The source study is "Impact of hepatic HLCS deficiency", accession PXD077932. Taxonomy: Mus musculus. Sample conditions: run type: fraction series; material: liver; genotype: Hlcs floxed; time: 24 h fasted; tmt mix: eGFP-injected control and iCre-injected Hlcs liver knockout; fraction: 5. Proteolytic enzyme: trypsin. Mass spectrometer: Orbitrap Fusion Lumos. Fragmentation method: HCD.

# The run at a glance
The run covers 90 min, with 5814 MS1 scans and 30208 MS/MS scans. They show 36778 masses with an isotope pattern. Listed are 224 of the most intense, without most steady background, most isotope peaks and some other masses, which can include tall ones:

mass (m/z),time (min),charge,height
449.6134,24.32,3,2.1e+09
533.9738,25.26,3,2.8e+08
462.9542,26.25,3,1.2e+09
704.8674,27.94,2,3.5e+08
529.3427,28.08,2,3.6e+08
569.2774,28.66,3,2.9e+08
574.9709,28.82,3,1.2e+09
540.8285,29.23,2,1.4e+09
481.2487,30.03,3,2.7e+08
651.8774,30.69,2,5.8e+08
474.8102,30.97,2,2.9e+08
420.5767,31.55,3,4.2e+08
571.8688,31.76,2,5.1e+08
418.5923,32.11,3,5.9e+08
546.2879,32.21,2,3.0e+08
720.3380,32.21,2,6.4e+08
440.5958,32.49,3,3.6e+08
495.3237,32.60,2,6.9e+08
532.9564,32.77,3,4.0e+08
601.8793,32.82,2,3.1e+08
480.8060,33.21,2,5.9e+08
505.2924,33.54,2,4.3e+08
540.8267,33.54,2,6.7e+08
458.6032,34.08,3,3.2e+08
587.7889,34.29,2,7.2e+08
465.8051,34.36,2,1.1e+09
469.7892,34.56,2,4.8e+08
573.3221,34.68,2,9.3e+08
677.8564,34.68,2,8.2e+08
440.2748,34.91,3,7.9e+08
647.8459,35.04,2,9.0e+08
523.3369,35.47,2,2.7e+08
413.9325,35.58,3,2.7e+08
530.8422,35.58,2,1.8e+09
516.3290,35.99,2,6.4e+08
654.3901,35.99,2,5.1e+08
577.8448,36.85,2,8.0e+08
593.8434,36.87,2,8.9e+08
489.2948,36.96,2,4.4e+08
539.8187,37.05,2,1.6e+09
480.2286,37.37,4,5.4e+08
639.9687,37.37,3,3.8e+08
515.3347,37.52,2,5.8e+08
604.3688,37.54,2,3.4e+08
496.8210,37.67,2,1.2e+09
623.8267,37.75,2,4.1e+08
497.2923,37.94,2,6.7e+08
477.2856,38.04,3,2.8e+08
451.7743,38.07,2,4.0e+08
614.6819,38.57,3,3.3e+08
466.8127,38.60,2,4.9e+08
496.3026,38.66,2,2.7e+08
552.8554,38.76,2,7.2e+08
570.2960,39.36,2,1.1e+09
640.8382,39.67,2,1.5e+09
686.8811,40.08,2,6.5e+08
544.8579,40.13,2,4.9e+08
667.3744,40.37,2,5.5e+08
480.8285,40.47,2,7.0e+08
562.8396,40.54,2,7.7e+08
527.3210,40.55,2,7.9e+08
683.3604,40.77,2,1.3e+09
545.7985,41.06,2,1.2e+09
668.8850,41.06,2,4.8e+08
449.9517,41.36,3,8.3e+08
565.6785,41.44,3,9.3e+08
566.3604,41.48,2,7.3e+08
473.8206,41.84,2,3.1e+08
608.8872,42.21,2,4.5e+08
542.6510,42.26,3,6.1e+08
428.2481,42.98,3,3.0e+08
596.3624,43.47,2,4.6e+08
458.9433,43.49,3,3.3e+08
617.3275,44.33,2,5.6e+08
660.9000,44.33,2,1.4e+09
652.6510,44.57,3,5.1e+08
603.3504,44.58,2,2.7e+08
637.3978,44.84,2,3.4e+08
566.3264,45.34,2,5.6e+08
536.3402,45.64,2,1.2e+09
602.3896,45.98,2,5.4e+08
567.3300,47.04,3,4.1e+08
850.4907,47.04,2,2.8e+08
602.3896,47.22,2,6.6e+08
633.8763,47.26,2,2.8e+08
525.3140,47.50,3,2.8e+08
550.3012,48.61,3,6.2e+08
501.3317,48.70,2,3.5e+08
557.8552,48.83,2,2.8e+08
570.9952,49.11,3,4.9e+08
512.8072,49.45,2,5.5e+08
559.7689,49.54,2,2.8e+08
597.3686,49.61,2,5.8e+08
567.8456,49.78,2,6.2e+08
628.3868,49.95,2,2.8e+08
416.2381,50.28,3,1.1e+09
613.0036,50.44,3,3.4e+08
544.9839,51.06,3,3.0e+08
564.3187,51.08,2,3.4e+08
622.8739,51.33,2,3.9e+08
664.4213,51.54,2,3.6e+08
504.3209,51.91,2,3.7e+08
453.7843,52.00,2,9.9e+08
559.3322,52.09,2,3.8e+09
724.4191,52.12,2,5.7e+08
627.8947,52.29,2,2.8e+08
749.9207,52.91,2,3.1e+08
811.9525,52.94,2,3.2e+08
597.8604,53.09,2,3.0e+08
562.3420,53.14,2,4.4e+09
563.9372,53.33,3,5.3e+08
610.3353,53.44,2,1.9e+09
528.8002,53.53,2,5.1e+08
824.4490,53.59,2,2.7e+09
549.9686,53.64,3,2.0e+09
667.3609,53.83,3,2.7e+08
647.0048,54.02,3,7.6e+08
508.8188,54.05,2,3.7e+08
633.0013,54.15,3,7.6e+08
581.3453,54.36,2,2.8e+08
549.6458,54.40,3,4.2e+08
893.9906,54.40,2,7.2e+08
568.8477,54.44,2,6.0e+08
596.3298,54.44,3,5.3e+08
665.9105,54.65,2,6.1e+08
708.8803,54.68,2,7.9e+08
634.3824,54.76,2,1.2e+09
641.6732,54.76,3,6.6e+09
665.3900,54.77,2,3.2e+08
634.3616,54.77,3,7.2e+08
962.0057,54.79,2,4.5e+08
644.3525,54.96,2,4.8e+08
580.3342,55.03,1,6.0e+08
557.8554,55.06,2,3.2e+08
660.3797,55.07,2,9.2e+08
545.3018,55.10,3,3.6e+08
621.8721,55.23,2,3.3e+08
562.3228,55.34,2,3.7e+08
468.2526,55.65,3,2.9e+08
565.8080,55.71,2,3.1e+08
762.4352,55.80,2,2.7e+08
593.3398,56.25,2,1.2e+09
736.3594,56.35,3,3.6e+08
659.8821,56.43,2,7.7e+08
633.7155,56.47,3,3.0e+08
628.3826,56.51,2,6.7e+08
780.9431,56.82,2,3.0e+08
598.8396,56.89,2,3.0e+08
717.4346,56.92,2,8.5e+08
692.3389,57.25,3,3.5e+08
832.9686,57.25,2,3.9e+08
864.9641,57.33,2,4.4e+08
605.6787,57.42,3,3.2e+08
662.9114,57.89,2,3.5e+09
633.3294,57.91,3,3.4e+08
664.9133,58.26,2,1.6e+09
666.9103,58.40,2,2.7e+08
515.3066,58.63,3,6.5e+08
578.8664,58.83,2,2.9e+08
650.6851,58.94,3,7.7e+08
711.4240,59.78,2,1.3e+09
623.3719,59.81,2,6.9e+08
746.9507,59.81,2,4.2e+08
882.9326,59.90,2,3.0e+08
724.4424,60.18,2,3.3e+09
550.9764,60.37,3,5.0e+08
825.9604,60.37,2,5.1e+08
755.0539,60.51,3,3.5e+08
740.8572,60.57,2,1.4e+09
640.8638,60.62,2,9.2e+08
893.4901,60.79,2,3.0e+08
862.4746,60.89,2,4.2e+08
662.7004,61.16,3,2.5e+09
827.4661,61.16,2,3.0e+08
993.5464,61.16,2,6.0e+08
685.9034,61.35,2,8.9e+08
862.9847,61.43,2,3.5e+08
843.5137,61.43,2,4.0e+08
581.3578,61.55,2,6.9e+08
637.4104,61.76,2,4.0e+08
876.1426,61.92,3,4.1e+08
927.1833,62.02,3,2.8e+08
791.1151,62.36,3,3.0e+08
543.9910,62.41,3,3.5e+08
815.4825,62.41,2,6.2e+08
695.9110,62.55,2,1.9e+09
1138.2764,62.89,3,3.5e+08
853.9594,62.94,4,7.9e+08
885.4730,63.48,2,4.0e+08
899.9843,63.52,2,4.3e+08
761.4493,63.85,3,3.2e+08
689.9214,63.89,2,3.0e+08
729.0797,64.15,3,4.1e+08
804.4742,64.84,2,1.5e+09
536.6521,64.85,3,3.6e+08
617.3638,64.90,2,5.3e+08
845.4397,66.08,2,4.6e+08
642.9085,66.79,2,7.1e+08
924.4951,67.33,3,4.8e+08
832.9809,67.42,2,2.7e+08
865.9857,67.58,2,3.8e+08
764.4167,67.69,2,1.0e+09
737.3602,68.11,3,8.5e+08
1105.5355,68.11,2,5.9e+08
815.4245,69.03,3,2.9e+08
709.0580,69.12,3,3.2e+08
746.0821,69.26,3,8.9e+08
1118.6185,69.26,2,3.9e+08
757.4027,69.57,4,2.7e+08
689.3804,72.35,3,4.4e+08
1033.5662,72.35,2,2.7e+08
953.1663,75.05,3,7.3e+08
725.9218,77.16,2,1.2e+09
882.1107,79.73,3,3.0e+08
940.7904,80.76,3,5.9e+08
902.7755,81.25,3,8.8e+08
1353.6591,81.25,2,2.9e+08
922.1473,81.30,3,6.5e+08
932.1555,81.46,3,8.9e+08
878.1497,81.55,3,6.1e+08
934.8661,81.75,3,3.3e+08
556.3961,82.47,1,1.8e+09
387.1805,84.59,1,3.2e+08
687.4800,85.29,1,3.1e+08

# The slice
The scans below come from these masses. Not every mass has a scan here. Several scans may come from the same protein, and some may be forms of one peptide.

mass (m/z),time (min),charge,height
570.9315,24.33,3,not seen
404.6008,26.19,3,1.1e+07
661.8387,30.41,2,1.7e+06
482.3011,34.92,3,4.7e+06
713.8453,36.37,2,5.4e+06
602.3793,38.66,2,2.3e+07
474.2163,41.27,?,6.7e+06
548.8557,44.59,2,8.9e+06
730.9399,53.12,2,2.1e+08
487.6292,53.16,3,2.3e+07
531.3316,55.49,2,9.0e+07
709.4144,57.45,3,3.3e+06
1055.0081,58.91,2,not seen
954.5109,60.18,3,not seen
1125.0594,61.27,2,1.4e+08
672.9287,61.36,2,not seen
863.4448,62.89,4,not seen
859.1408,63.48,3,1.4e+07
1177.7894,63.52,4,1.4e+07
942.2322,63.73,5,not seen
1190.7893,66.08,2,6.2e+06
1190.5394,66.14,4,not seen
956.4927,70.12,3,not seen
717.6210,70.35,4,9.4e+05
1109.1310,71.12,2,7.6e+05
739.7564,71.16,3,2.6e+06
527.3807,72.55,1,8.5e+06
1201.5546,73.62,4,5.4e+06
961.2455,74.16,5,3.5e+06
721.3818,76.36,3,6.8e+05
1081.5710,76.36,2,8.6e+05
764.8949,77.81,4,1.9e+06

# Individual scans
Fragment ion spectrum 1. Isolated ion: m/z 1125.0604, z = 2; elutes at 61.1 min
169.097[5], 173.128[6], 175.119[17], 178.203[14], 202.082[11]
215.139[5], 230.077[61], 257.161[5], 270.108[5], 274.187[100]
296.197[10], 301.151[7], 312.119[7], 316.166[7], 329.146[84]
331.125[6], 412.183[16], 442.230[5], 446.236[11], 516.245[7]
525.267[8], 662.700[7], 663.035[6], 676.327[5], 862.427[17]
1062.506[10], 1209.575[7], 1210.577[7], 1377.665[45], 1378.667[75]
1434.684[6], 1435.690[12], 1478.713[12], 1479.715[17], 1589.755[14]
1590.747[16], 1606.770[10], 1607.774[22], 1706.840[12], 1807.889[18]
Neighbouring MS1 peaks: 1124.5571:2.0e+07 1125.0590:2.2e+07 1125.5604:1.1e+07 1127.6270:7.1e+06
Putative peptide: unidentified

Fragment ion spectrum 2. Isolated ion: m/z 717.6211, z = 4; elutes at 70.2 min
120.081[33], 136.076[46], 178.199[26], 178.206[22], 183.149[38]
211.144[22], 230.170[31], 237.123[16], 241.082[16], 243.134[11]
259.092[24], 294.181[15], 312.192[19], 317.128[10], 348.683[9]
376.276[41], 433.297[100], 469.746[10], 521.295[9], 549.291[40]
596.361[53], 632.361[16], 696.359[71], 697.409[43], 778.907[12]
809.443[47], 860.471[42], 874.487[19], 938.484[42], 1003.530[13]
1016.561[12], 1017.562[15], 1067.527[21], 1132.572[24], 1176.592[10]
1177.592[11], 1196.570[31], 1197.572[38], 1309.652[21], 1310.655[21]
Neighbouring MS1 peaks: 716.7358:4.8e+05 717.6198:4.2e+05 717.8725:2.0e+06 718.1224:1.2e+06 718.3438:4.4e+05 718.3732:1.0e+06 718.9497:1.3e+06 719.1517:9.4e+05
Putative peptide: [TMT6plex]-TM[Oxidation]AFLEEELPITAC[Carbamidomethyl]GVYTYGK[TMT6plex] (confidence 0.99)
From: Pregnancy zone protein (Pzp, Q61838)
Explained peaks:
120.081: imm F
136.076: imm Y
183.149: internal-LP-CO
211.144: internal-LP
230.170: intact tag
241.082: internal-EE-H2O
243.134: internal-LE
259.092: internal-EE
294.181: internal-PIT-H2O
312.192: internal-PIT
317.128: internal-C[Carbamidomethyl]GV
376.276: y1+
433.297: y2+
521.295: a3+
549.291: b3+
596.361: y3+
632.361: b4-CH4SO+
696.359: b4+
697.409: y4+
809.443: b5+
860.471: y5+
874.487: b6-CH4SO+
938.484: b6+
1003.530: b7-CH4SO+
1016.561: y7+
1017.562: y7+ isotope
1067.527: b7+
1132.572: b8-CH4SO+
1176.592: y8+
1177.592: y8+ isotope
1196.570: b8+
1197.572: b8+ isotope
1309.652: b9+
1310.655: b9+ isotope

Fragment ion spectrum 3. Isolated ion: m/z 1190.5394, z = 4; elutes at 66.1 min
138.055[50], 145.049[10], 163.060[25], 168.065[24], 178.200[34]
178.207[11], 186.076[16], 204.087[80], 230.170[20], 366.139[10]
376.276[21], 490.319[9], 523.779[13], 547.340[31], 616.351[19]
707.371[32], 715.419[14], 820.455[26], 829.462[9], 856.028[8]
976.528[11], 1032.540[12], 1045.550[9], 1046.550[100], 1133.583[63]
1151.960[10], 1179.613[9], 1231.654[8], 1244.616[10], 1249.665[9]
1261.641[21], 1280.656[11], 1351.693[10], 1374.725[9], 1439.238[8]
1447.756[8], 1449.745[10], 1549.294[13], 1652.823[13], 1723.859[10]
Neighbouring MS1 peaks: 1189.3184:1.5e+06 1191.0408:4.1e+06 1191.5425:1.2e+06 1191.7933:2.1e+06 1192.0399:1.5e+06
Putative peptide: [TMT6plex]-SLGEVN[Glycan:HexNAc2Hex9]FTATAEALQSPELC[Carbamidomethyl]GNK[TMT6plex] (confidence 0.90)
From: Pregnancy zone protein (Pzp, Q61838)
Explained peaks:
138.055: oxonium HexNAc fragment
168.065: oxonium HexNAc-2H2O
186.076: oxonium HexNAc-H2O
204.087: oxonium HexNAc
230.170: intact tag
366.139: oxonium HexHexNAc
376.276: y1+
490.319: y2+
523.779: y7++
547.340: y3+
616.351: b4+
707.371: y4+
715.419: b5+
820.455: y5+
829.462: b6+
976.528: b7+
1046.550: y7+
1133.583: y8+
1231.654: b10-H2O+
1244.616: y9-NH3+
1249.665: b10+
1261.641: y9+
1280.656: y22-H2O++
1374.725: y10+
1447.756: Y0++
1449.745: b12+
1549.294: Y1++

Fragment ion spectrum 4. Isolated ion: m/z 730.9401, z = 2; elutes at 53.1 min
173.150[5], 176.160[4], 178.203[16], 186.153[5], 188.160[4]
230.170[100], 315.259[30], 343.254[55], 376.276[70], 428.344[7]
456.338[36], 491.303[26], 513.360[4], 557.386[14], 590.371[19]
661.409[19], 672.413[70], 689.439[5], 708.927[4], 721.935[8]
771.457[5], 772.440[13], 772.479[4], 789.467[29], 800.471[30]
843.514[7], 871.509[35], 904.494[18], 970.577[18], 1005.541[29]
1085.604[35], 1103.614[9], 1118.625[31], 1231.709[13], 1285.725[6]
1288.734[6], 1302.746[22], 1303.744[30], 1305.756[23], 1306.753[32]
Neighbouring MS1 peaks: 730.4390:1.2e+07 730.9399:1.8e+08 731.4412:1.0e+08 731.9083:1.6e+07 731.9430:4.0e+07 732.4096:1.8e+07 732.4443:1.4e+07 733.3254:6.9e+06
Putative peptide: [TMT6plex]-LLTDQAVDK[TMT6plex] (confidence 0.99)
From: Pregnancy zone protein (Pzp, Q61838)
Explained peaks:
230.170: intact tag
315.259: a1+
343.254: b1+
376.276: y1+
428.344: a2+
456.338: b2+
491.303: y2+
557.386: b3+
590.371: y3+
661.409: y4+
672.413: b4+
721.935: prec-H2O++
771.457: y5-H2O+
772.440: y5-NH3+
772.479: a5+
789.467: y5+
800.471: b5+
843.514: a6+
871.509: b6+
904.494: y6+
970.577: b7+
1005.541: y7+
1085.604: b8+
1118.625: y8+

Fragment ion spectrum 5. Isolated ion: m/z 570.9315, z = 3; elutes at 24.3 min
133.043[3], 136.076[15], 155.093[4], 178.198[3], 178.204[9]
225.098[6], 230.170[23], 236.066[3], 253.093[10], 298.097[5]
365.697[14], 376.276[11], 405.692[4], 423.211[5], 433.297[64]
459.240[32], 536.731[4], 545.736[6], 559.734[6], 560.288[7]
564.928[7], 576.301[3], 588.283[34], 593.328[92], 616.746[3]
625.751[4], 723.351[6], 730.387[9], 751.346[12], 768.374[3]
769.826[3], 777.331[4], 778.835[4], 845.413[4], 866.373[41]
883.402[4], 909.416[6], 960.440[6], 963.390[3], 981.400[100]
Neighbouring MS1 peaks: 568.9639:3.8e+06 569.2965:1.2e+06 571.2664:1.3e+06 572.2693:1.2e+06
Putative peptide: [TMT6plex]-GGDEYDN[Deamidated]HC[Carbamidomethyl]GK[TMT6plex] (confidence 0.99)
From: Cation-dependent mannose-6-phosphate receptor (M6pr, P24668)
Explained peaks:
133.043: imm C(cam)
136.076: imm Y
225.098: internal-N[Deamidated]H-CO
230.170: intact tag
253.093: internal-N[Deamidated]H
298.097: internal-HC[Carbamidomethyl]
365.697: y4++
376.276: y1+
423.211: y5++
433.297: y2+
459.240: b3+
559.734: b8++
560.288: a4+
564.928: prec-H2O+++
576.301: y3-NH3+
588.283: b4+
593.328: y3+
723.351: a5+
730.387: y4+
751.346: b5+
845.413: y5+
866.373: b6+
960.440: y6+
963.390: b7-H2O+
981.400: b7+

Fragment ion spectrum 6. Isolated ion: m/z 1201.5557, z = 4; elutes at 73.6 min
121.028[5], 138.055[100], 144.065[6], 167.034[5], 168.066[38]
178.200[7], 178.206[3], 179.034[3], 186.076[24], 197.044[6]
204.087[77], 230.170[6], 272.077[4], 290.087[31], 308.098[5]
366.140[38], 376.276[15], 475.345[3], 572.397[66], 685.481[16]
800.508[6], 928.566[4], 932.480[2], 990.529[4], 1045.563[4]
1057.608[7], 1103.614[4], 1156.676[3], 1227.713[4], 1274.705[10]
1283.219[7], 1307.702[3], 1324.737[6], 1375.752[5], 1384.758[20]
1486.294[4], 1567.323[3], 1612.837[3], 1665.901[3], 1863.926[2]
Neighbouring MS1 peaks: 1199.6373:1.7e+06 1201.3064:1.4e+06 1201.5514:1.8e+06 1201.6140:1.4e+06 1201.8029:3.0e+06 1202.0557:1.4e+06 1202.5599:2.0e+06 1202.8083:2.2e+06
Putative peptide: [TMT6plex]-LTN[Glycan:HexNAc4Hex5NeuGc2]QTLGFSFAVEQDIPVK[TMT6plex] as its M+1 isotope (confidence 0.90)
From: Pregnancy zone protein (Pzp, Q61838)
Explained peaks:
138.055: oxonium HexNAc fragment
144.065: oxonium HexNAc fragment
168.066: oxonium HexNAc-2H2O
186.076: oxonium HexNAc-H2O
204.087: oxonium HexNAc
230.170: intact tag
290.087: oxonium NeuGc-H2O
308.098: oxonium NeuGc
366.140: oxonium HexHexNAc
376.276: y1+
475.345: y2+
572.397: y3+
685.481: y4+
800.508: y5+
928.566: y6+
1057.608: y7+
1156.676: y8+
1227.713: y9+
1283.219: Y0++
1384.758: Y1++
1486.294: Y2++
1567.323: Y3++
1665.901: y13+
1863.926: b15-NH3+

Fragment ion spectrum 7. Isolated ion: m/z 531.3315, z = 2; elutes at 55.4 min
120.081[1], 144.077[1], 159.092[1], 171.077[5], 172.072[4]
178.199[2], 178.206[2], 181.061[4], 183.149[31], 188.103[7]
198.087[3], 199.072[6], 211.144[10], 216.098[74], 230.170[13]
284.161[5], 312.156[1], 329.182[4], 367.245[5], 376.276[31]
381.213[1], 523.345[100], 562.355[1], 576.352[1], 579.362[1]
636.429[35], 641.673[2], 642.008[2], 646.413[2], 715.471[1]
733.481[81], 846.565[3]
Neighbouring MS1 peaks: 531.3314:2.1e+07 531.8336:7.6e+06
Putative peptide: TNLPIFK[TMT6plex] (confidence 0.99)
From: Sorting nexin-12 (Snx12, O70493) (or a close relative)
Explained peaks:
120.081: imm F
183.149: internal-LP-CO
188.103: a2+
198.087: b2-H2O+
199.072: b2-NH3+
211.144: internal-LP
216.098: b2+
230.170: intact tag
312.156: b3-NH3+
329.182: b3+
367.245: y4++
376.276: y1+
523.345: y2+
636.429: y3+
715.471: y4-H2O+
733.481: y4+
846.565: y5+

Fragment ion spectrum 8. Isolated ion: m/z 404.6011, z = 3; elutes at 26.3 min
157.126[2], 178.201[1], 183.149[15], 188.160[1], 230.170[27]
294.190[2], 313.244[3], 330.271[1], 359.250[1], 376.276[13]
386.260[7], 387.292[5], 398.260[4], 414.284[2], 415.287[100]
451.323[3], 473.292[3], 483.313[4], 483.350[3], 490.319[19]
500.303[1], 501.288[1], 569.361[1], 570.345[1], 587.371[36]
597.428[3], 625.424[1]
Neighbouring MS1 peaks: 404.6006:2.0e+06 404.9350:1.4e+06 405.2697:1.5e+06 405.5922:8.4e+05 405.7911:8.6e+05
Putative peptide: GK[TMT6plex]PIPNK[TMT6plex] (confidence 0.95)
From: Pregnancy zone protein (Pzp, Q61838)
Explained peaks:
230.170: intact tag
294.190: y3++
359.250: y1-NH3+
376.276: y1+
387.292: a2+
398.260: b2-NH3+
415.287: b2+
473.292: y2-NH3+
490.319: y2+
569.361: y3-H2O+
570.345: y3-NH3+
587.371: y3+
597.428: a4+
625.424: b4+

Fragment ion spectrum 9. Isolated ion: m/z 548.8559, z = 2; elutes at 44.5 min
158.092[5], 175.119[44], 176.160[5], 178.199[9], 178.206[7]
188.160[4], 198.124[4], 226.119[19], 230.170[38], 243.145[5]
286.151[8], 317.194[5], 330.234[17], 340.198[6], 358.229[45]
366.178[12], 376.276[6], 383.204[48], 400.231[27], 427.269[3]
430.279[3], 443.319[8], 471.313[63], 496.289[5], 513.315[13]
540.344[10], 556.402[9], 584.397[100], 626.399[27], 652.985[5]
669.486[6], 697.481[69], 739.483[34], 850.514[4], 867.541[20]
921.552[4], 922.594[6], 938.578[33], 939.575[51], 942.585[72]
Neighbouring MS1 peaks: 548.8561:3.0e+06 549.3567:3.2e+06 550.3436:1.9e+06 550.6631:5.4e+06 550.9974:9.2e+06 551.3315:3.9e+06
Putative peptide: [TMT6plex]-QIIIPQR (confidence 0.99)
From: Lon protease homolog 2, peroxisomal (Lonp2, Q9DBN5)
Explained peaks:
158.092: y1-NH3+
175.119: y1+
198.124: internal-PQ-CO
226.119: internal-PQ
230.170: intact tag
286.151: y2-NH3+
330.234: a1+
358.229: b1+
383.204: y3-NH3+
400.231: y3+
443.319: a2+
471.313: b2+
496.289: y4-NH3+
513.315: y4+
540.344: prec-NH3++
556.402: a3+
584.397: b3+
626.399: y5+
669.486: a4+
697.481: b4+
739.483: y6+
922.594: b6+

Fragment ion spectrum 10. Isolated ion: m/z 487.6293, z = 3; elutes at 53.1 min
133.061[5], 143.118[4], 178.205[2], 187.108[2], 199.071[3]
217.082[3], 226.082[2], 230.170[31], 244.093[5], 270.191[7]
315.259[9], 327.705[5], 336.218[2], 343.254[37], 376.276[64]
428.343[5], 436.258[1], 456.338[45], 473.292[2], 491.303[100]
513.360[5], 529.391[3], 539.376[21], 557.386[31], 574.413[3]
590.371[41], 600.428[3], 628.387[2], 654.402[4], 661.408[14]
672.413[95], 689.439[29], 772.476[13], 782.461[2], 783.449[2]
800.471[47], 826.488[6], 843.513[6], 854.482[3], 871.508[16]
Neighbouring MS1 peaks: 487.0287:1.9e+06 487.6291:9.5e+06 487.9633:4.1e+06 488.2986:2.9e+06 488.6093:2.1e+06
The same neutral mass as scan 4, at another charge and at about the same time. The peaks in common include that scan's b3+, b4+, b5+, b6+, y1+, y2+, y3+ and y4+.
Putative peptide: [TMT6plex]-LLTDQAVDK[TMT6plex] (confidence 0.99)
From: Pregnancy zone protein (Pzp, Q61838)
Explained peaks:
199.071: internal-TD-H2O
217.082: internal-TD
230.170: intact tag
244.093: internal-DQ
315.259: a1+
343.254: b1+
376.276: y1+
428.343: a2+
456.338: b2+
473.292: y2-H2O+
491.303: y2+
529.391: a3+
539.376: b3-H2O+
557.386: b3+
590.371: y3+
654.402: b4-H2O+
661.408: y4+
672.413: b4+
772.476: a5+
782.461: b5-H2O+
783.449: b5-NH3+
800.471: b5+
843.513: a6+
854.482: b6-NH3+
871.508: b6+

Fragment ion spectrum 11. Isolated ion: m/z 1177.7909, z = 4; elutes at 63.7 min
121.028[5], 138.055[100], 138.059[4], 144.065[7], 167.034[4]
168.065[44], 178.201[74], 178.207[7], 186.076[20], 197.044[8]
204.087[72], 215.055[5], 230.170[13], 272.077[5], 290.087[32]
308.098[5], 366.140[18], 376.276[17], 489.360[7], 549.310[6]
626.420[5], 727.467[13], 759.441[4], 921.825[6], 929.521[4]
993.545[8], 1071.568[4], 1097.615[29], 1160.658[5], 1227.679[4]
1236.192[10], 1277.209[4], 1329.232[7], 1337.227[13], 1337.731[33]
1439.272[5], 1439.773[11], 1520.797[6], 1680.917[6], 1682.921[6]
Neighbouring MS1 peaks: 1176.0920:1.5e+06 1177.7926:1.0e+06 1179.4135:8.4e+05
Putative peptide: no reliable match

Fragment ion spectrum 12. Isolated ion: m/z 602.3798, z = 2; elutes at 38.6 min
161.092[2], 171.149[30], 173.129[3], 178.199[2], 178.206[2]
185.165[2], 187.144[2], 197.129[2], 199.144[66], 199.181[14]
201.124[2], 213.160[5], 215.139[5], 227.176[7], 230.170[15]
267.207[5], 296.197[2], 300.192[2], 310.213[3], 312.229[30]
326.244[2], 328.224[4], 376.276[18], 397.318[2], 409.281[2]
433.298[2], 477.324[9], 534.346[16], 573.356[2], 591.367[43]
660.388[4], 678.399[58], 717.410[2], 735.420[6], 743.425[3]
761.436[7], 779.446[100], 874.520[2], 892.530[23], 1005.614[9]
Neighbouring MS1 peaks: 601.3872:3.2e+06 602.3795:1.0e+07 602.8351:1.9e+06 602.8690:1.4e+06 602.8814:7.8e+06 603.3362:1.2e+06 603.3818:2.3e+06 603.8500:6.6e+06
Putative peptide: VVLITSGGTK[TMT6plex] (confidence 0.99)
From: Phosphopantothenate--cysteine ligase (Ppcs, Q8VDG5)
Explained peaks:
171.149: a2+
185.165: internal-VL-CO
187.144: internal-IT-CO
197.129: internal-IT-H2O
199.144: b2+
199.181: internal-LI-CO
213.160: internal-VL
215.139: internal-IT
227.176: internal-LI
230.170: intact tag
310.213: internal-LIT-H2O
312.229: b3+
326.244: internal-VLI
328.224: internal-LIT
376.276: y1+
477.324: y2+
534.346: y3+
573.356: y4-H2O+
591.367: y4+
660.388: y5-H2O+
678.399: y5+
761.436: y6-H2O+
779.446: y6+
874.520: y7-H2O+
892.530: y7+
1005.614: y8+

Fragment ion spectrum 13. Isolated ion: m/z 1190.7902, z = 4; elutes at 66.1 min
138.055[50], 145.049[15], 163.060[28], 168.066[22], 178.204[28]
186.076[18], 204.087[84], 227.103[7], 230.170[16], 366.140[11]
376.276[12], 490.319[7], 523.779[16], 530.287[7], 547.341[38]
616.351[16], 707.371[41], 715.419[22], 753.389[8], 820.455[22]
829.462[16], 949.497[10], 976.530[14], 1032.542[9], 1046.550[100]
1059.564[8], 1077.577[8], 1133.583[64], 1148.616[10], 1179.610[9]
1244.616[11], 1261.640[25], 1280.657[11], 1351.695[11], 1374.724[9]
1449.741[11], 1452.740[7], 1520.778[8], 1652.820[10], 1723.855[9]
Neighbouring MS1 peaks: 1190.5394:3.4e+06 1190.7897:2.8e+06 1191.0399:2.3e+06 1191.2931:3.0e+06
Putative peptide: no peptide assigned

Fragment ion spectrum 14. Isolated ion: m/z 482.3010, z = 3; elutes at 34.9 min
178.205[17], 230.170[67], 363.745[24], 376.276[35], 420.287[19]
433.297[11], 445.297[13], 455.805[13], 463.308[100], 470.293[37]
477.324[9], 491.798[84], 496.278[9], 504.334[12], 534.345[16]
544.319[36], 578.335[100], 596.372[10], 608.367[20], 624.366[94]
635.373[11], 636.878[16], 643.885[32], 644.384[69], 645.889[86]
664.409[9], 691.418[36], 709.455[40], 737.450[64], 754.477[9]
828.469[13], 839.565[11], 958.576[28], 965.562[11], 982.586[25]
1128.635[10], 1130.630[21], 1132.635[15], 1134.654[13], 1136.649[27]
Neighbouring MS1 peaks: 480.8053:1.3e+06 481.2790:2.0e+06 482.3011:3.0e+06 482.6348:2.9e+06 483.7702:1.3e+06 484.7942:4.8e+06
Putative peptide: [TMT6plex]-TRPGLIDSK[TMT6plex] (confidence 0.99)
From: Lon protease homolog 2, peroxisomal (Lonp2, Q9DBN5)
Explained peaks:
230.170: intact tag
376.276: y1+
445.297: y2-H2O+
463.308: y2+
470.293: b2-NH3+
491.798: b7++
496.278: internal-PGLID
578.335: y3+
624.366: b4-NH3+
691.418: y4+
737.450: b5-NH3+
754.477: b5+
958.576: y7+
965.562: b7-NH3+
982.586: b7+

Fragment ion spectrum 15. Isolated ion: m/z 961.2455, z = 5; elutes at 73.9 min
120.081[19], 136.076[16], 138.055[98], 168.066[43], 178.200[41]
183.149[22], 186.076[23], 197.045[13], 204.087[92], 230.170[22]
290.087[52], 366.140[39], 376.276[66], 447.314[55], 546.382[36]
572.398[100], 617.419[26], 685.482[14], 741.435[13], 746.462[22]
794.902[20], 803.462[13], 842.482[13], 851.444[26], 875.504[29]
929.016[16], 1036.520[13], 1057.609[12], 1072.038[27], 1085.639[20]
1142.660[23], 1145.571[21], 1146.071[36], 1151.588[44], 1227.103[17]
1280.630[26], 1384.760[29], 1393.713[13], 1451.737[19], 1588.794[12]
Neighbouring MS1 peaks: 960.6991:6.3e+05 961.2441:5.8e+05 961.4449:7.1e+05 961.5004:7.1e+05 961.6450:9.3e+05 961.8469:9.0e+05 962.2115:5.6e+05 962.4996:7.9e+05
Putative peptide: not identified

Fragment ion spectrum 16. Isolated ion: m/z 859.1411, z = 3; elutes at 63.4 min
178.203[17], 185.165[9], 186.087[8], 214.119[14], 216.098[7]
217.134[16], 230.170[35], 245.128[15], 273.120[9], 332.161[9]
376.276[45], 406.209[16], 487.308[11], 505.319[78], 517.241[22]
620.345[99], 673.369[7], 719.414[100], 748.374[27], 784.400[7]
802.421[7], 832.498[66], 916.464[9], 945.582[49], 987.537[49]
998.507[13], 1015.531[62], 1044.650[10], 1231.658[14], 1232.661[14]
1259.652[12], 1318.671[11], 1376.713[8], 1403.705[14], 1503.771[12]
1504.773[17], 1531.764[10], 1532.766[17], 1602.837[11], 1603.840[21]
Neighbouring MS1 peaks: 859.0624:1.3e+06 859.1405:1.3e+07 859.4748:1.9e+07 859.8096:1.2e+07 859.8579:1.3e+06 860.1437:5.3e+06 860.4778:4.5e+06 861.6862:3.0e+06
Putative peptide: VNTNYRPGLPFSGQVLLVDEK[TMT6plex] (confidence 0.99)
From: Pregnancy zone protein (Pzp, Q61838)
Explained peaks:
186.087: internal-GQ
214.119: b2+
216.098: internal-NT
217.134: internal-PF-CO
230.170: intact tag
245.128: internal-PF
273.120: internal-SGQ
332.161: internal-PFS
376.276: y1+
487.308: y2-H2O+
505.319: y2+
517.241: internal-PFSGQ
620.345: y3+
719.414: y4+
748.374: b6+
832.498: y5+
945.582: y6+
987.537: a9+
998.507: b9-NH3+
1015.531: b9+
1044.650: y7+
1231.658: a11+
1232.661: a11+ isotope
1259.652: b11+
1403.705: b13+
1503.771: a14+
1504.773: a14+ isotope
1531.764: b14+
1532.766: b14+ isotope

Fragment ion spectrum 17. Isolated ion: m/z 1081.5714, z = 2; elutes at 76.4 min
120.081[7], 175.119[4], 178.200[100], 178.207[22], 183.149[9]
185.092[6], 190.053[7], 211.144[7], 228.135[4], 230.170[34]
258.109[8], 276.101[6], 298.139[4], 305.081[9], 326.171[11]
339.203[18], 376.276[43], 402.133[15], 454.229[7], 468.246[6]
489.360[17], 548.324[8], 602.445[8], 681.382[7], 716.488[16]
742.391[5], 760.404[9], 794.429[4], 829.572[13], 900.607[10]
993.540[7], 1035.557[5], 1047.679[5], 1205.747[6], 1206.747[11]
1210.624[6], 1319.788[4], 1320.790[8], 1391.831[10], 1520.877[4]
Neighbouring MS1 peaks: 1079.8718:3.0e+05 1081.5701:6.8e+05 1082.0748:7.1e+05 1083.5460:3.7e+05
Putative peptide: [Acetyl]-M[Oxidation]DPLQEANGTFALNLLK[TMT6plex] (confidence 0.99)
From: Serpin B6 (Serpinb6, Q60854)
Explained peaks:
120.081: imm F
190.053: b1+
230.170: intact tag
305.081: b2+
326.171: internal-DPL
339.203: internal-PLQ
376.276: y1+
402.133: b3+
454.229: internal-DPLQ
468.246: internal-PLQE
489.360: y2+
602.445: y3+
716.488: y4+
829.572: y5+
900.607: y6+
1047.679: y7+
1205.747: y9+
1319.788: y10+

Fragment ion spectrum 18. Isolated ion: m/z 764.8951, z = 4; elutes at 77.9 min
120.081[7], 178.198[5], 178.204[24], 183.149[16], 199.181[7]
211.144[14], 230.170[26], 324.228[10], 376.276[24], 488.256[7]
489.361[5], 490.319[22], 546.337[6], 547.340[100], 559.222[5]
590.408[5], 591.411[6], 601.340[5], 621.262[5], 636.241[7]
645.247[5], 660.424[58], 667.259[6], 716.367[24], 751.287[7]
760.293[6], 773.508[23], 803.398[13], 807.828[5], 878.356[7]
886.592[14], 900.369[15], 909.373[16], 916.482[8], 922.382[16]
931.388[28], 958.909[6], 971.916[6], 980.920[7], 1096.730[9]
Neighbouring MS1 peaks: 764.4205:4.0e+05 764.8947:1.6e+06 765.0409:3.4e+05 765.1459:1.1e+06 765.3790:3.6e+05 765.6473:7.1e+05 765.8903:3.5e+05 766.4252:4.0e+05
Putative peptide: [TMT6plex]-EVLSGFHVVLEDTLLFPEGGGQPDDR as its M+1 isotope (confidence 0.40) / [TMT6plex]-AHLAAEDSFYGWTPVHWAAHFGK[TMT6plex] (confidence 0.15)
The fragments do not clearly separate these candidates.
From: Alanyl-tRNA editing protein Aarsd1 (Aarsd1, Q3THG9), if the peptide is right
Explained peaks, assuming the first:
120.081: imm F
230.170: intact tag

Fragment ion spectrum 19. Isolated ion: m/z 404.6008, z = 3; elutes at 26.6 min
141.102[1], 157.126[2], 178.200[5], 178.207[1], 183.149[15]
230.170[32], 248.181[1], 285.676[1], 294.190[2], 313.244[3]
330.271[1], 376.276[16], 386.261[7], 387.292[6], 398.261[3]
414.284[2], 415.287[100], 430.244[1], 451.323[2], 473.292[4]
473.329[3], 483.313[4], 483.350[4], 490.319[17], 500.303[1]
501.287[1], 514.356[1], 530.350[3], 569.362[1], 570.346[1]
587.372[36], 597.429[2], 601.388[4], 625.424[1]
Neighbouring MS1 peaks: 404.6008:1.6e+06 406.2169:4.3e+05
The same precursor as scan 8 and at about the same time. The peaks in common include scan 8's b2+, b4+, y1+, y2+, y3+ and y3++.
Putative peptide: GK[TMT6plex]PIPNK[TMT6plex] (confidence 0.95)
From: Pregnancy zone protein (Pzp, Q61838)
Explained peaks:
230.170: intact tag
285.676: y3-NH3++
294.190: y3++
376.276: y1+
387.292: a2+
398.261: b2-NH3+
415.287: b2+
473.292: y2-NH3+
490.319: y2+
569.362: y3-H2O+
570.346: y3-NH3+
587.372: y3+
597.429: a4+
625.424: b4+

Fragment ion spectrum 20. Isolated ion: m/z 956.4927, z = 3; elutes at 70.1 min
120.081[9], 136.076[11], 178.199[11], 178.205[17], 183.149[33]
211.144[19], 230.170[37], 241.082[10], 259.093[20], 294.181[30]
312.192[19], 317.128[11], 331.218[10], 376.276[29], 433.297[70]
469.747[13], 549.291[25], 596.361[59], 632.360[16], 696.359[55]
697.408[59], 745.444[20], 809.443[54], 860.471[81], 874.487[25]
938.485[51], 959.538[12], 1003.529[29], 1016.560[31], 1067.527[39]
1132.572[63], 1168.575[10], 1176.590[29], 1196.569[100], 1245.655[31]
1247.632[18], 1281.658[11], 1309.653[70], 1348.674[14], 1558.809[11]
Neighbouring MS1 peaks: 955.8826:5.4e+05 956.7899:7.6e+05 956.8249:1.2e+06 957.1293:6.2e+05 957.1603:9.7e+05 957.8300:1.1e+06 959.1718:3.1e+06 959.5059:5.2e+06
The same neutral mass as scan 2, in a different charge state and at about the same time. The peaks in common include that scan's b9+, y1+, y2+, y3+, y4+, y5+, y7+ and y8+.
Putative peptide: [TMT6plex]-TM[Oxidation]AFLEEELPITAC[Carbamidomethyl]GVYTYGK[TMT6plex] (confidence 0.99)
From: Pregnancy zone protein (Pzp, Q61838)
Explained peaks:
120.081: imm F
136.076: imm Y
183.149: internal-LP-CO
211.144: internal-LP
230.170: intact tag
241.082: internal-EE-H2O
259.093: internal-EE
294.181: internal-PIT-H2O
312.192: internal-PIT
317.128: internal-C[Carbamidomethyl]GV
331.218: b1+
376.276: y1+
433.297: y2+
549.291: b3+
596.361: y3+
632.360: b4-CH4SO+
696.359: b4+
697.408: y4+
745.444: b5-CH4SO+
809.443: b5+
860.471: y5+
874.487: b6-CH4SO+
938.485: b6+
959.538: y6+
1003.529: b7-CH4SO+
1016.560: y7+
1067.527: b7+
1132.572: b8-CH4SO+
1168.575: a8+
1176.590: y8+
1196.569: b8+
1245.655: b9-CH4SO+
1247.632: y9+
1281.658: a9+
1309.653: b9+
1348.674: y10+
1558.809: y12+

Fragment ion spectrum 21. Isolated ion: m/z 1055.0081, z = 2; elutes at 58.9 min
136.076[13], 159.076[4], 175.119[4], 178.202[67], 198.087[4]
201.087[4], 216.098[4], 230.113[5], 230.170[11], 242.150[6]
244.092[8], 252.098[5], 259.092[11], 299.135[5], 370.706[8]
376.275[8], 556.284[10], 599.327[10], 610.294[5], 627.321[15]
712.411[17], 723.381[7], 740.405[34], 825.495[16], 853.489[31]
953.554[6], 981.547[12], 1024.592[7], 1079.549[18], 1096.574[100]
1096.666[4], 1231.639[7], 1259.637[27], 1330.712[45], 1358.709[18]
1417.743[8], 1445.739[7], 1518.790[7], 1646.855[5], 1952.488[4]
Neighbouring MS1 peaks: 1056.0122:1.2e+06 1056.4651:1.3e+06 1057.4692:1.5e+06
Putative peptide: RAEAQALLQDYVSTQSAEE (confidence 0.99)
From: Alanyl-tRNA editing protein Aarsd1 (Aarsd1, Q3THG9)
Explained peaks:
136.076: imm Y
159.076: internal-SA
198.087: internal-QS-H2O
201.087: internal-AE
216.098: internal-QS
230.113: internal-TQ
242.150: internal-LQ
244.092: internal-QD
259.092: y2-H2O+
556.284: b5+
599.327: a6+
610.294: b6-NH3+
627.321: b6+
712.411: a7+
740.405: b7+
825.495: a8+
853.489: b8+
953.554: a9+
981.547: b9+
1079.549: b10-NH3+
1096.574: b10+
1231.639: a11+
1259.637: b11+
1330.712: a12+
1358.709: b12+
1417.743: a13+
1445.739: b13+

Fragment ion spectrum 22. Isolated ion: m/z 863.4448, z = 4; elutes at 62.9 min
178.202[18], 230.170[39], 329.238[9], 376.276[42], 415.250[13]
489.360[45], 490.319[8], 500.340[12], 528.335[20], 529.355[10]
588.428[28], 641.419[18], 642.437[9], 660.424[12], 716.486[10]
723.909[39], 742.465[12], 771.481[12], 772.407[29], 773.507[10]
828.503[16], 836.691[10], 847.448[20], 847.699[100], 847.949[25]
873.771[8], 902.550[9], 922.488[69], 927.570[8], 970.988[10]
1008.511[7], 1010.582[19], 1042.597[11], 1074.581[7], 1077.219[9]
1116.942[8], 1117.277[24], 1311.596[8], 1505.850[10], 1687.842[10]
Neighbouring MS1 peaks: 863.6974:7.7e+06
Putative peptide: [TMT6plex]-VVTIEGVDSNM[Oxidation]C[Carbamidomethyl]C[Carbamidomethyl]GTHVSNLSDLQVIK[TMT6plex] as its M+1 isotope (confidence 0.85)
From: Alanyl-tRNA editing protein Aarsd1 (Aarsd1, Q3THG9)
Explained peaks:
230.170: intact tag
329.238: b1+
376.276: y1+
489.360: y2+
529.355: b3+
588.428: y3+
642.437: b4+
716.486: y4+
771.481: b5+
828.503: b6+
927.570: b7+
1042.597: b8+

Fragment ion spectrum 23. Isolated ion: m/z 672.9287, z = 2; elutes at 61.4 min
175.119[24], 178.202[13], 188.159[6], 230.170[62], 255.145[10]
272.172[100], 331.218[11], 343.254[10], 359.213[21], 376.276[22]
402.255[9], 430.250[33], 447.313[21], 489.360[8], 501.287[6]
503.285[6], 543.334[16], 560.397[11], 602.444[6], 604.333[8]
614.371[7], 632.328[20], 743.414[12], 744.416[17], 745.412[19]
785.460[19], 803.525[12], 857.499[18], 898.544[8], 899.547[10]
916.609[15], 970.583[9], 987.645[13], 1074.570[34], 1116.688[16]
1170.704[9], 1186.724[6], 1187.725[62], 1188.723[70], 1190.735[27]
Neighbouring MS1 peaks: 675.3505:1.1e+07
Putative peptide: [TMT6plex]-AIEIELAK[TMT6plex] (confidence 0.25) / [TMT6plex]-ALTLSNLARR as its M+1 isotope (confidence 0.20)
The fragments do not clearly separate these candidates.
From: Dystonin (Dst, Q91ZU6), if the peptide is right
Explained peaks, assuming the first:
230.170: intact tag
376.276: y1+
447.313: y2+
543.334: b3+
560.397: y3+
785.460: b5+
898.544: b6+

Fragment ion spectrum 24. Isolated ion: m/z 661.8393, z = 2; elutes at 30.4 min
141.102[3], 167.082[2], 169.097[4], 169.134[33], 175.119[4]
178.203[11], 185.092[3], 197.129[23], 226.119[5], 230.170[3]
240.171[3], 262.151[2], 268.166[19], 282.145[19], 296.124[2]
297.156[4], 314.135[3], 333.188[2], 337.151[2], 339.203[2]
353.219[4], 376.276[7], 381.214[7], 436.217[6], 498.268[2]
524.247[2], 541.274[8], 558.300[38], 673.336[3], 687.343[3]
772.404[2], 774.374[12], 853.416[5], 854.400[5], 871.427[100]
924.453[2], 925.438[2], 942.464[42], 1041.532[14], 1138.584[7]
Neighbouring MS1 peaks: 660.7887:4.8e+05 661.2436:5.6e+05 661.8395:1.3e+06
Putative peptide: [Acetyl]-AAPVAPSEPQASR (confidence 0.99)
From: GPN-loop GTPase 1 (Gpn1, Q8VCE2)
Explained peaks:
141.102: internal-AP-CO
167.082: b2-H2O+
169.097: internal-AP
169.134: internal-PV-CO
175.119: y1+
185.092: b2+
197.129: internal-PV
226.119: internal-PQ
262.151: y2+
268.166: internal-APV
282.145: b3+
296.124: internal-PSE-H2O
297.156: internal-PQA
314.135: internal-PSE
333.188: y3+
339.203: internal-APVA
353.219: a4+
381.214: b4+
436.217: y8++
541.274: y5-NH3+
558.300: y5+
687.343: y6+
774.374: y7+
853.416: y8-H2O+
854.400: y8-NH3+
871.427: y8+
924.453: y9-H2O+
925.438: y9-NH3+
942.464: y9+
1041.532: y10+
1138.584: y11+

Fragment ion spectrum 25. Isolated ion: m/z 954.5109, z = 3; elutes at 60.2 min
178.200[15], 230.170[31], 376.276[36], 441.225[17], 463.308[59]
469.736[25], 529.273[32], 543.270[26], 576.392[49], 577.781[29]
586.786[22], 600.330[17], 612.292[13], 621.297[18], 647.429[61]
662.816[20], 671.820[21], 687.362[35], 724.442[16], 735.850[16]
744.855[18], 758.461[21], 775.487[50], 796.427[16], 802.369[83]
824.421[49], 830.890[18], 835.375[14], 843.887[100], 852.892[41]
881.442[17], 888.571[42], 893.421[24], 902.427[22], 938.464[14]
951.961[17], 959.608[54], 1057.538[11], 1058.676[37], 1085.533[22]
Putative peptide: [TMT6plex]-QQNSHGGFSSTQDTVVALQALSK[TMT6plex] (confidence 0.99)
From: Pregnancy zone protein (Pzp, Q61838)
Explained peaks:
230.170: intact tag
376.276: y1+
441.225: b6++
463.308: y2+
469.736: b7++
543.270: b8++
576.392: y3+
577.781: b9-H2O++
586.786: b9++
600.330: b3+
621.297: b10-H2O++
647.429: y4+
671.820: b11-H2O++
687.362: b4+
735.850: b12-H2O++
744.855: b12++
758.461: y5-NH3+
775.487: y5+
796.427: a5+
802.369: b13++
824.421: b5+
843.887: b14-H2O++
852.892: b14++
881.442: b6+
888.571: y6+
893.421: b15-H2O++
902.427: b15++
938.464: b7+
951.961: b16++
959.608: y7+
1057.538: a8+
1058.676: y8+
1085.533: b8+

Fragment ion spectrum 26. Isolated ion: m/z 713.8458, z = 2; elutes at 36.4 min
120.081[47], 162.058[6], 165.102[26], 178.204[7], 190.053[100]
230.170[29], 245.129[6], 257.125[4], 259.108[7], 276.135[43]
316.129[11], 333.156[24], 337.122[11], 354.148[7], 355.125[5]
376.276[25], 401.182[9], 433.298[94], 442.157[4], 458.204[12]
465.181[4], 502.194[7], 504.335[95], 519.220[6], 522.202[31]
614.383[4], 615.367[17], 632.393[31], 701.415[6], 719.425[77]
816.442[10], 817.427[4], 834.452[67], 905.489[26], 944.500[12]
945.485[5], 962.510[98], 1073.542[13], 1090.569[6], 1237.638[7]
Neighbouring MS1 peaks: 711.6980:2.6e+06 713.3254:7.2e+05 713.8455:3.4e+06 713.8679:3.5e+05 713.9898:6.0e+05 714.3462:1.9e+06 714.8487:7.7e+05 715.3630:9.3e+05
Putative peptide: [Acetyl]-M[Oxidation]FQGADSQAGK[TMT6plex] (confidence 0.99)
From: Jupiter microtubule associated homolog 2 (Jpt2, Q6PGH2)
Explained peaks:
120.081: imm F
162.058: a1+
190.053: b1+
230.170: intact tag
257.125: internal-QGA
276.135: internal-FQ
333.156: internal-FQG
337.122: b2+
376.276: y1+
401.182: b3-CH4SO+
433.298: y2+
458.204: b4-CH4SO+
465.181: b3+
504.335: y3+
522.202: b4+
614.383: y4-H2O+
615.367: y4-NH3+
632.393: y4+
701.415: y5-H2O+
719.425: y5+
816.442: y6-H2O+
817.427: y6-NH3+
834.452: y6+
905.489: y7+
944.500: y8-H2O+
945.485: y8-NH3+
962.510: y8+
1073.542: y9-NH3+
1090.569: y9+
1237.638: y10+

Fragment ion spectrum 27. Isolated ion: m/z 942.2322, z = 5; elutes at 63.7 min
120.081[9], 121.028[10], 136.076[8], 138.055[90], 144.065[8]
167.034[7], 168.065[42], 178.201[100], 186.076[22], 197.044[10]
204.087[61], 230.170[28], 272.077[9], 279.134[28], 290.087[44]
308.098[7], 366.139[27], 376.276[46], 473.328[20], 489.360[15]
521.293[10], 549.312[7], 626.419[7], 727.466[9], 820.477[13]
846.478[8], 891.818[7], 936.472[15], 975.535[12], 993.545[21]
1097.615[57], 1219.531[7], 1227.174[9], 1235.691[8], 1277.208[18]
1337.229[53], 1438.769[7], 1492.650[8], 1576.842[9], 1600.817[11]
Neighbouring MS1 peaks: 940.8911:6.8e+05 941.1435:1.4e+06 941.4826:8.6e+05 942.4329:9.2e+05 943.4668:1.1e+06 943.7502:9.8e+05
Putative peptide: [TMT6plex]-VN[Glycan:HexNAc4Hex5NeuGc2]LSFPSAQSLPASDTHLK[TMT6plex] (confidence 0.90)
From: Pregnancy zone protein (Pzp, Q61838)
Explained peaks:
120.081: imm F
138.055: oxonium HexNAc fragment
144.065: oxonium HexNAc fragment
168.065: oxonium HexNAc-2H2O
186.076: oxonium HexNAc-H2O
204.087: oxonium HexNAc
230.170: intact tag
290.087: oxonium NeuGc-H2O
308.098: oxonium NeuGc
366.139: oxonium HexHexNAc
376.276: y1+
489.360: y2+
549.312: y8++
626.419: y3+
727.466: y4+
891.818: Y1+++
1097.615: y8+
1235.691: Y0++
1337.229: Y1++
1438.769: Y2++
1600.817: Y4++

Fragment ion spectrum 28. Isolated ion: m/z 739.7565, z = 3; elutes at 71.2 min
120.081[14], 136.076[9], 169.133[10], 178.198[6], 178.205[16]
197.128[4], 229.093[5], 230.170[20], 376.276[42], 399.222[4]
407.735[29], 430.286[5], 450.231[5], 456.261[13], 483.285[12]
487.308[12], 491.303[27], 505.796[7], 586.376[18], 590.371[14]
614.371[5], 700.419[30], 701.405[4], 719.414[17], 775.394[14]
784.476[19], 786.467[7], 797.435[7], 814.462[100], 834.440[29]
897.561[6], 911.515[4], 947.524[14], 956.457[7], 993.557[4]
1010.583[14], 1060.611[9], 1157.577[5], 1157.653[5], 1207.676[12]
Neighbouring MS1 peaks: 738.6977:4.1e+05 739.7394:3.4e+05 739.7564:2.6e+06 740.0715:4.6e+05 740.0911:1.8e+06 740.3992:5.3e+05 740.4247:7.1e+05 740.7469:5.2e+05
Putative peptide: [TMT6plex]-TVGVNNPVFLLDEVDK[TMT6plex] (confidence 0.99)
From: Lon protease homolog 2, peroxisomal (Lonp2, Q9DBN5)
Explained peaks:
120.081: imm F
169.133: internal-PV-CO
197.128: internal-PV
229.093: internal-NN
230.170: intact tag
376.276: y1+
430.286: b2+
487.308: b3+
491.303: y2+
586.376: b4+
590.371: y3+
700.419: b5+
701.405: y4-H2O+
719.414: y4+
786.467: a6+
797.435: b6-NH3+
814.462: b6+
834.440: y5+
911.515: b7+
947.524: y6+
993.557: b8-NH3+
1010.583: b8+
1060.611: y7+
1157.653: b9+
1207.676: y8+

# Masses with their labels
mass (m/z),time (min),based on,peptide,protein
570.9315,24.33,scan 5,[TMT6plex]-GGDEYDN[Deamidated]HC[Carbamidomethyl]GK[TMT6plex],M6pr
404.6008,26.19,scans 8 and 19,GK[TMT6plex]PIPNK[TMT6plex],Pzp
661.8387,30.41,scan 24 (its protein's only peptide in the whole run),[Acetyl]-AAPVAPSEPQASR,Gpn1 (rests on one peptide)
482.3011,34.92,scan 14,[TMT6plex]-TRPGLIDSK[TMT6plex],Lonp2
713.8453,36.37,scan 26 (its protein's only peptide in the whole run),[Acetyl]-M[Oxidation]FQGADSQAGK[TMT6plex],Jpt2 (rests on one peptide)
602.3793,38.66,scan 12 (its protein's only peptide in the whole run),VVLITSGGTK[TMT6plex],Ppcs (rests on one peptide)
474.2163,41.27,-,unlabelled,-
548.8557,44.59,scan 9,[TMT6plex]-QIIIPQR,Lonp2
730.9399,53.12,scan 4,[TMT6plex]-LLTDQAVDK[TMT6plex],Pzp
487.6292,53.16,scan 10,[TMT6plex]-LLTDQAVDK[TMT6plex],Pzp
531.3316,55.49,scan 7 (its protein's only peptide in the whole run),TNLPIFK[TMT6plex],Snx12 (or a close relative) (rests on one peptide)
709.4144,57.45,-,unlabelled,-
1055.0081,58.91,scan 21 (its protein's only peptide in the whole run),RAEAQALLQDYVSTQSAEE,Aarsd1 (rests on one peptide)
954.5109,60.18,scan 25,[TMT6plex]-QQNSHGGFSSTQDTVVALQALSK[TMT6plex],Pzp
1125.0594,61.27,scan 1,unlabelled,-
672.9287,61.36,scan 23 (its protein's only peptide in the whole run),[TMT6plex]-AIEIELAK[TMT6plex] (only a guess),"Dst, if the peptide is right (rests on one peptide)"
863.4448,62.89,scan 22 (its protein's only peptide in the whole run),[TMT6plex]-VVTIEGVDSNM[Oxidation]C[Carbamidomethyl]C[Carbamidomethyl]GTHVSNLSDLQVIK[TMT6plex] as its M+1 isotope,Aarsd1 (rests on one peptide)
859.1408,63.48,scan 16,VNTNYRPGLPFSGQVLLVDEK[TMT6plex],Pzp
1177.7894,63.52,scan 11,unlabelled,-
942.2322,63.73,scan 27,[TMT6plex]-VN[Glycan:HexNAc4Hex5NeuGc2]LSFPSAQSLPASDTHLK[TMT6plex],Pzp
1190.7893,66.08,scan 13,unlabelled,-
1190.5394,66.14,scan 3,[TMT6plex]-SLGEVN[Glycan:HexNAc2Hex9]FTATAEALQSPELC[Carbamidomethyl]GNK[TMT6plex],Pzp
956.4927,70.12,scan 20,[TMT6plex]-TM[Oxidation]AFLEEELPITAC[Carbamidomethyl]GVYTYGK[TMT6plex],Pzp
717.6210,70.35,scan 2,[TMT6plex]-TM[Oxidation]AFLEEELPITAC[Carbamidomethyl]GVYTYGK[TMT6plex],Pzp
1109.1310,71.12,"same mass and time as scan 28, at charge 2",[TMT6plex]-TVGVNNPVFLLDEVDK[TMT6plex],Lonp2
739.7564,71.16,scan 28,[TMT6plex]-TVGVNNPVFLLDEVDK[TMT6plex],Lonp2
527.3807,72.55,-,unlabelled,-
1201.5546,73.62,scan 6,[TMT6plex]-LTN[Glycan:HexNAc4Hex5NeuGc2]QTLGFSFAVEQDIPVK[TMT6plex] as its M+1 isotope,Pzp
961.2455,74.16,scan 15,unlabelled,-
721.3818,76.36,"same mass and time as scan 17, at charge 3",[Acetyl]-M[Oxidation]DPLQEANGTFALNLLK[TMT6plex],Serpinb6
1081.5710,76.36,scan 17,[Acetyl]-M[Oxidation]DPLQEANGTFALNLLK[TMT6plex],Serpinb6
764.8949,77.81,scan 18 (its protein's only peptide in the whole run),[TMT6plex]-EVLSGFHVVLEDTLLFPEGGGQPDDR as its M+1 isotope (only a guess),"Aarsd1, if the peptide is right (rests on one peptide)"

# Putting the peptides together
- Scans 2, 3, 4, 6, 8, 10, 16, 19, 20, 25 and 27: 8 peptides of Pregnancy zone protein (Pzp, Q61838). These scans cover residues 73-81, 236-256, 354-381, 567-585, 876-898, 1259-1281 and 1441-1459 of its 1495 residues.
- Scans 9, 14 and 28: 3 peptides of Lon protease homolog 2, peroxisomal (Lonp2, Q9DBN5). These scans cover residues 431-446, 797-803 and 843-851 of its 852 residues.
- Scans 21 and 22: 2 peptides of Alanyl-tRNA editing protein Aarsd1 (Aarsd1, Q3THG9). These scans cover residues 198-224 and 394-412 of its 412 residues. Scan 18 may belong here too.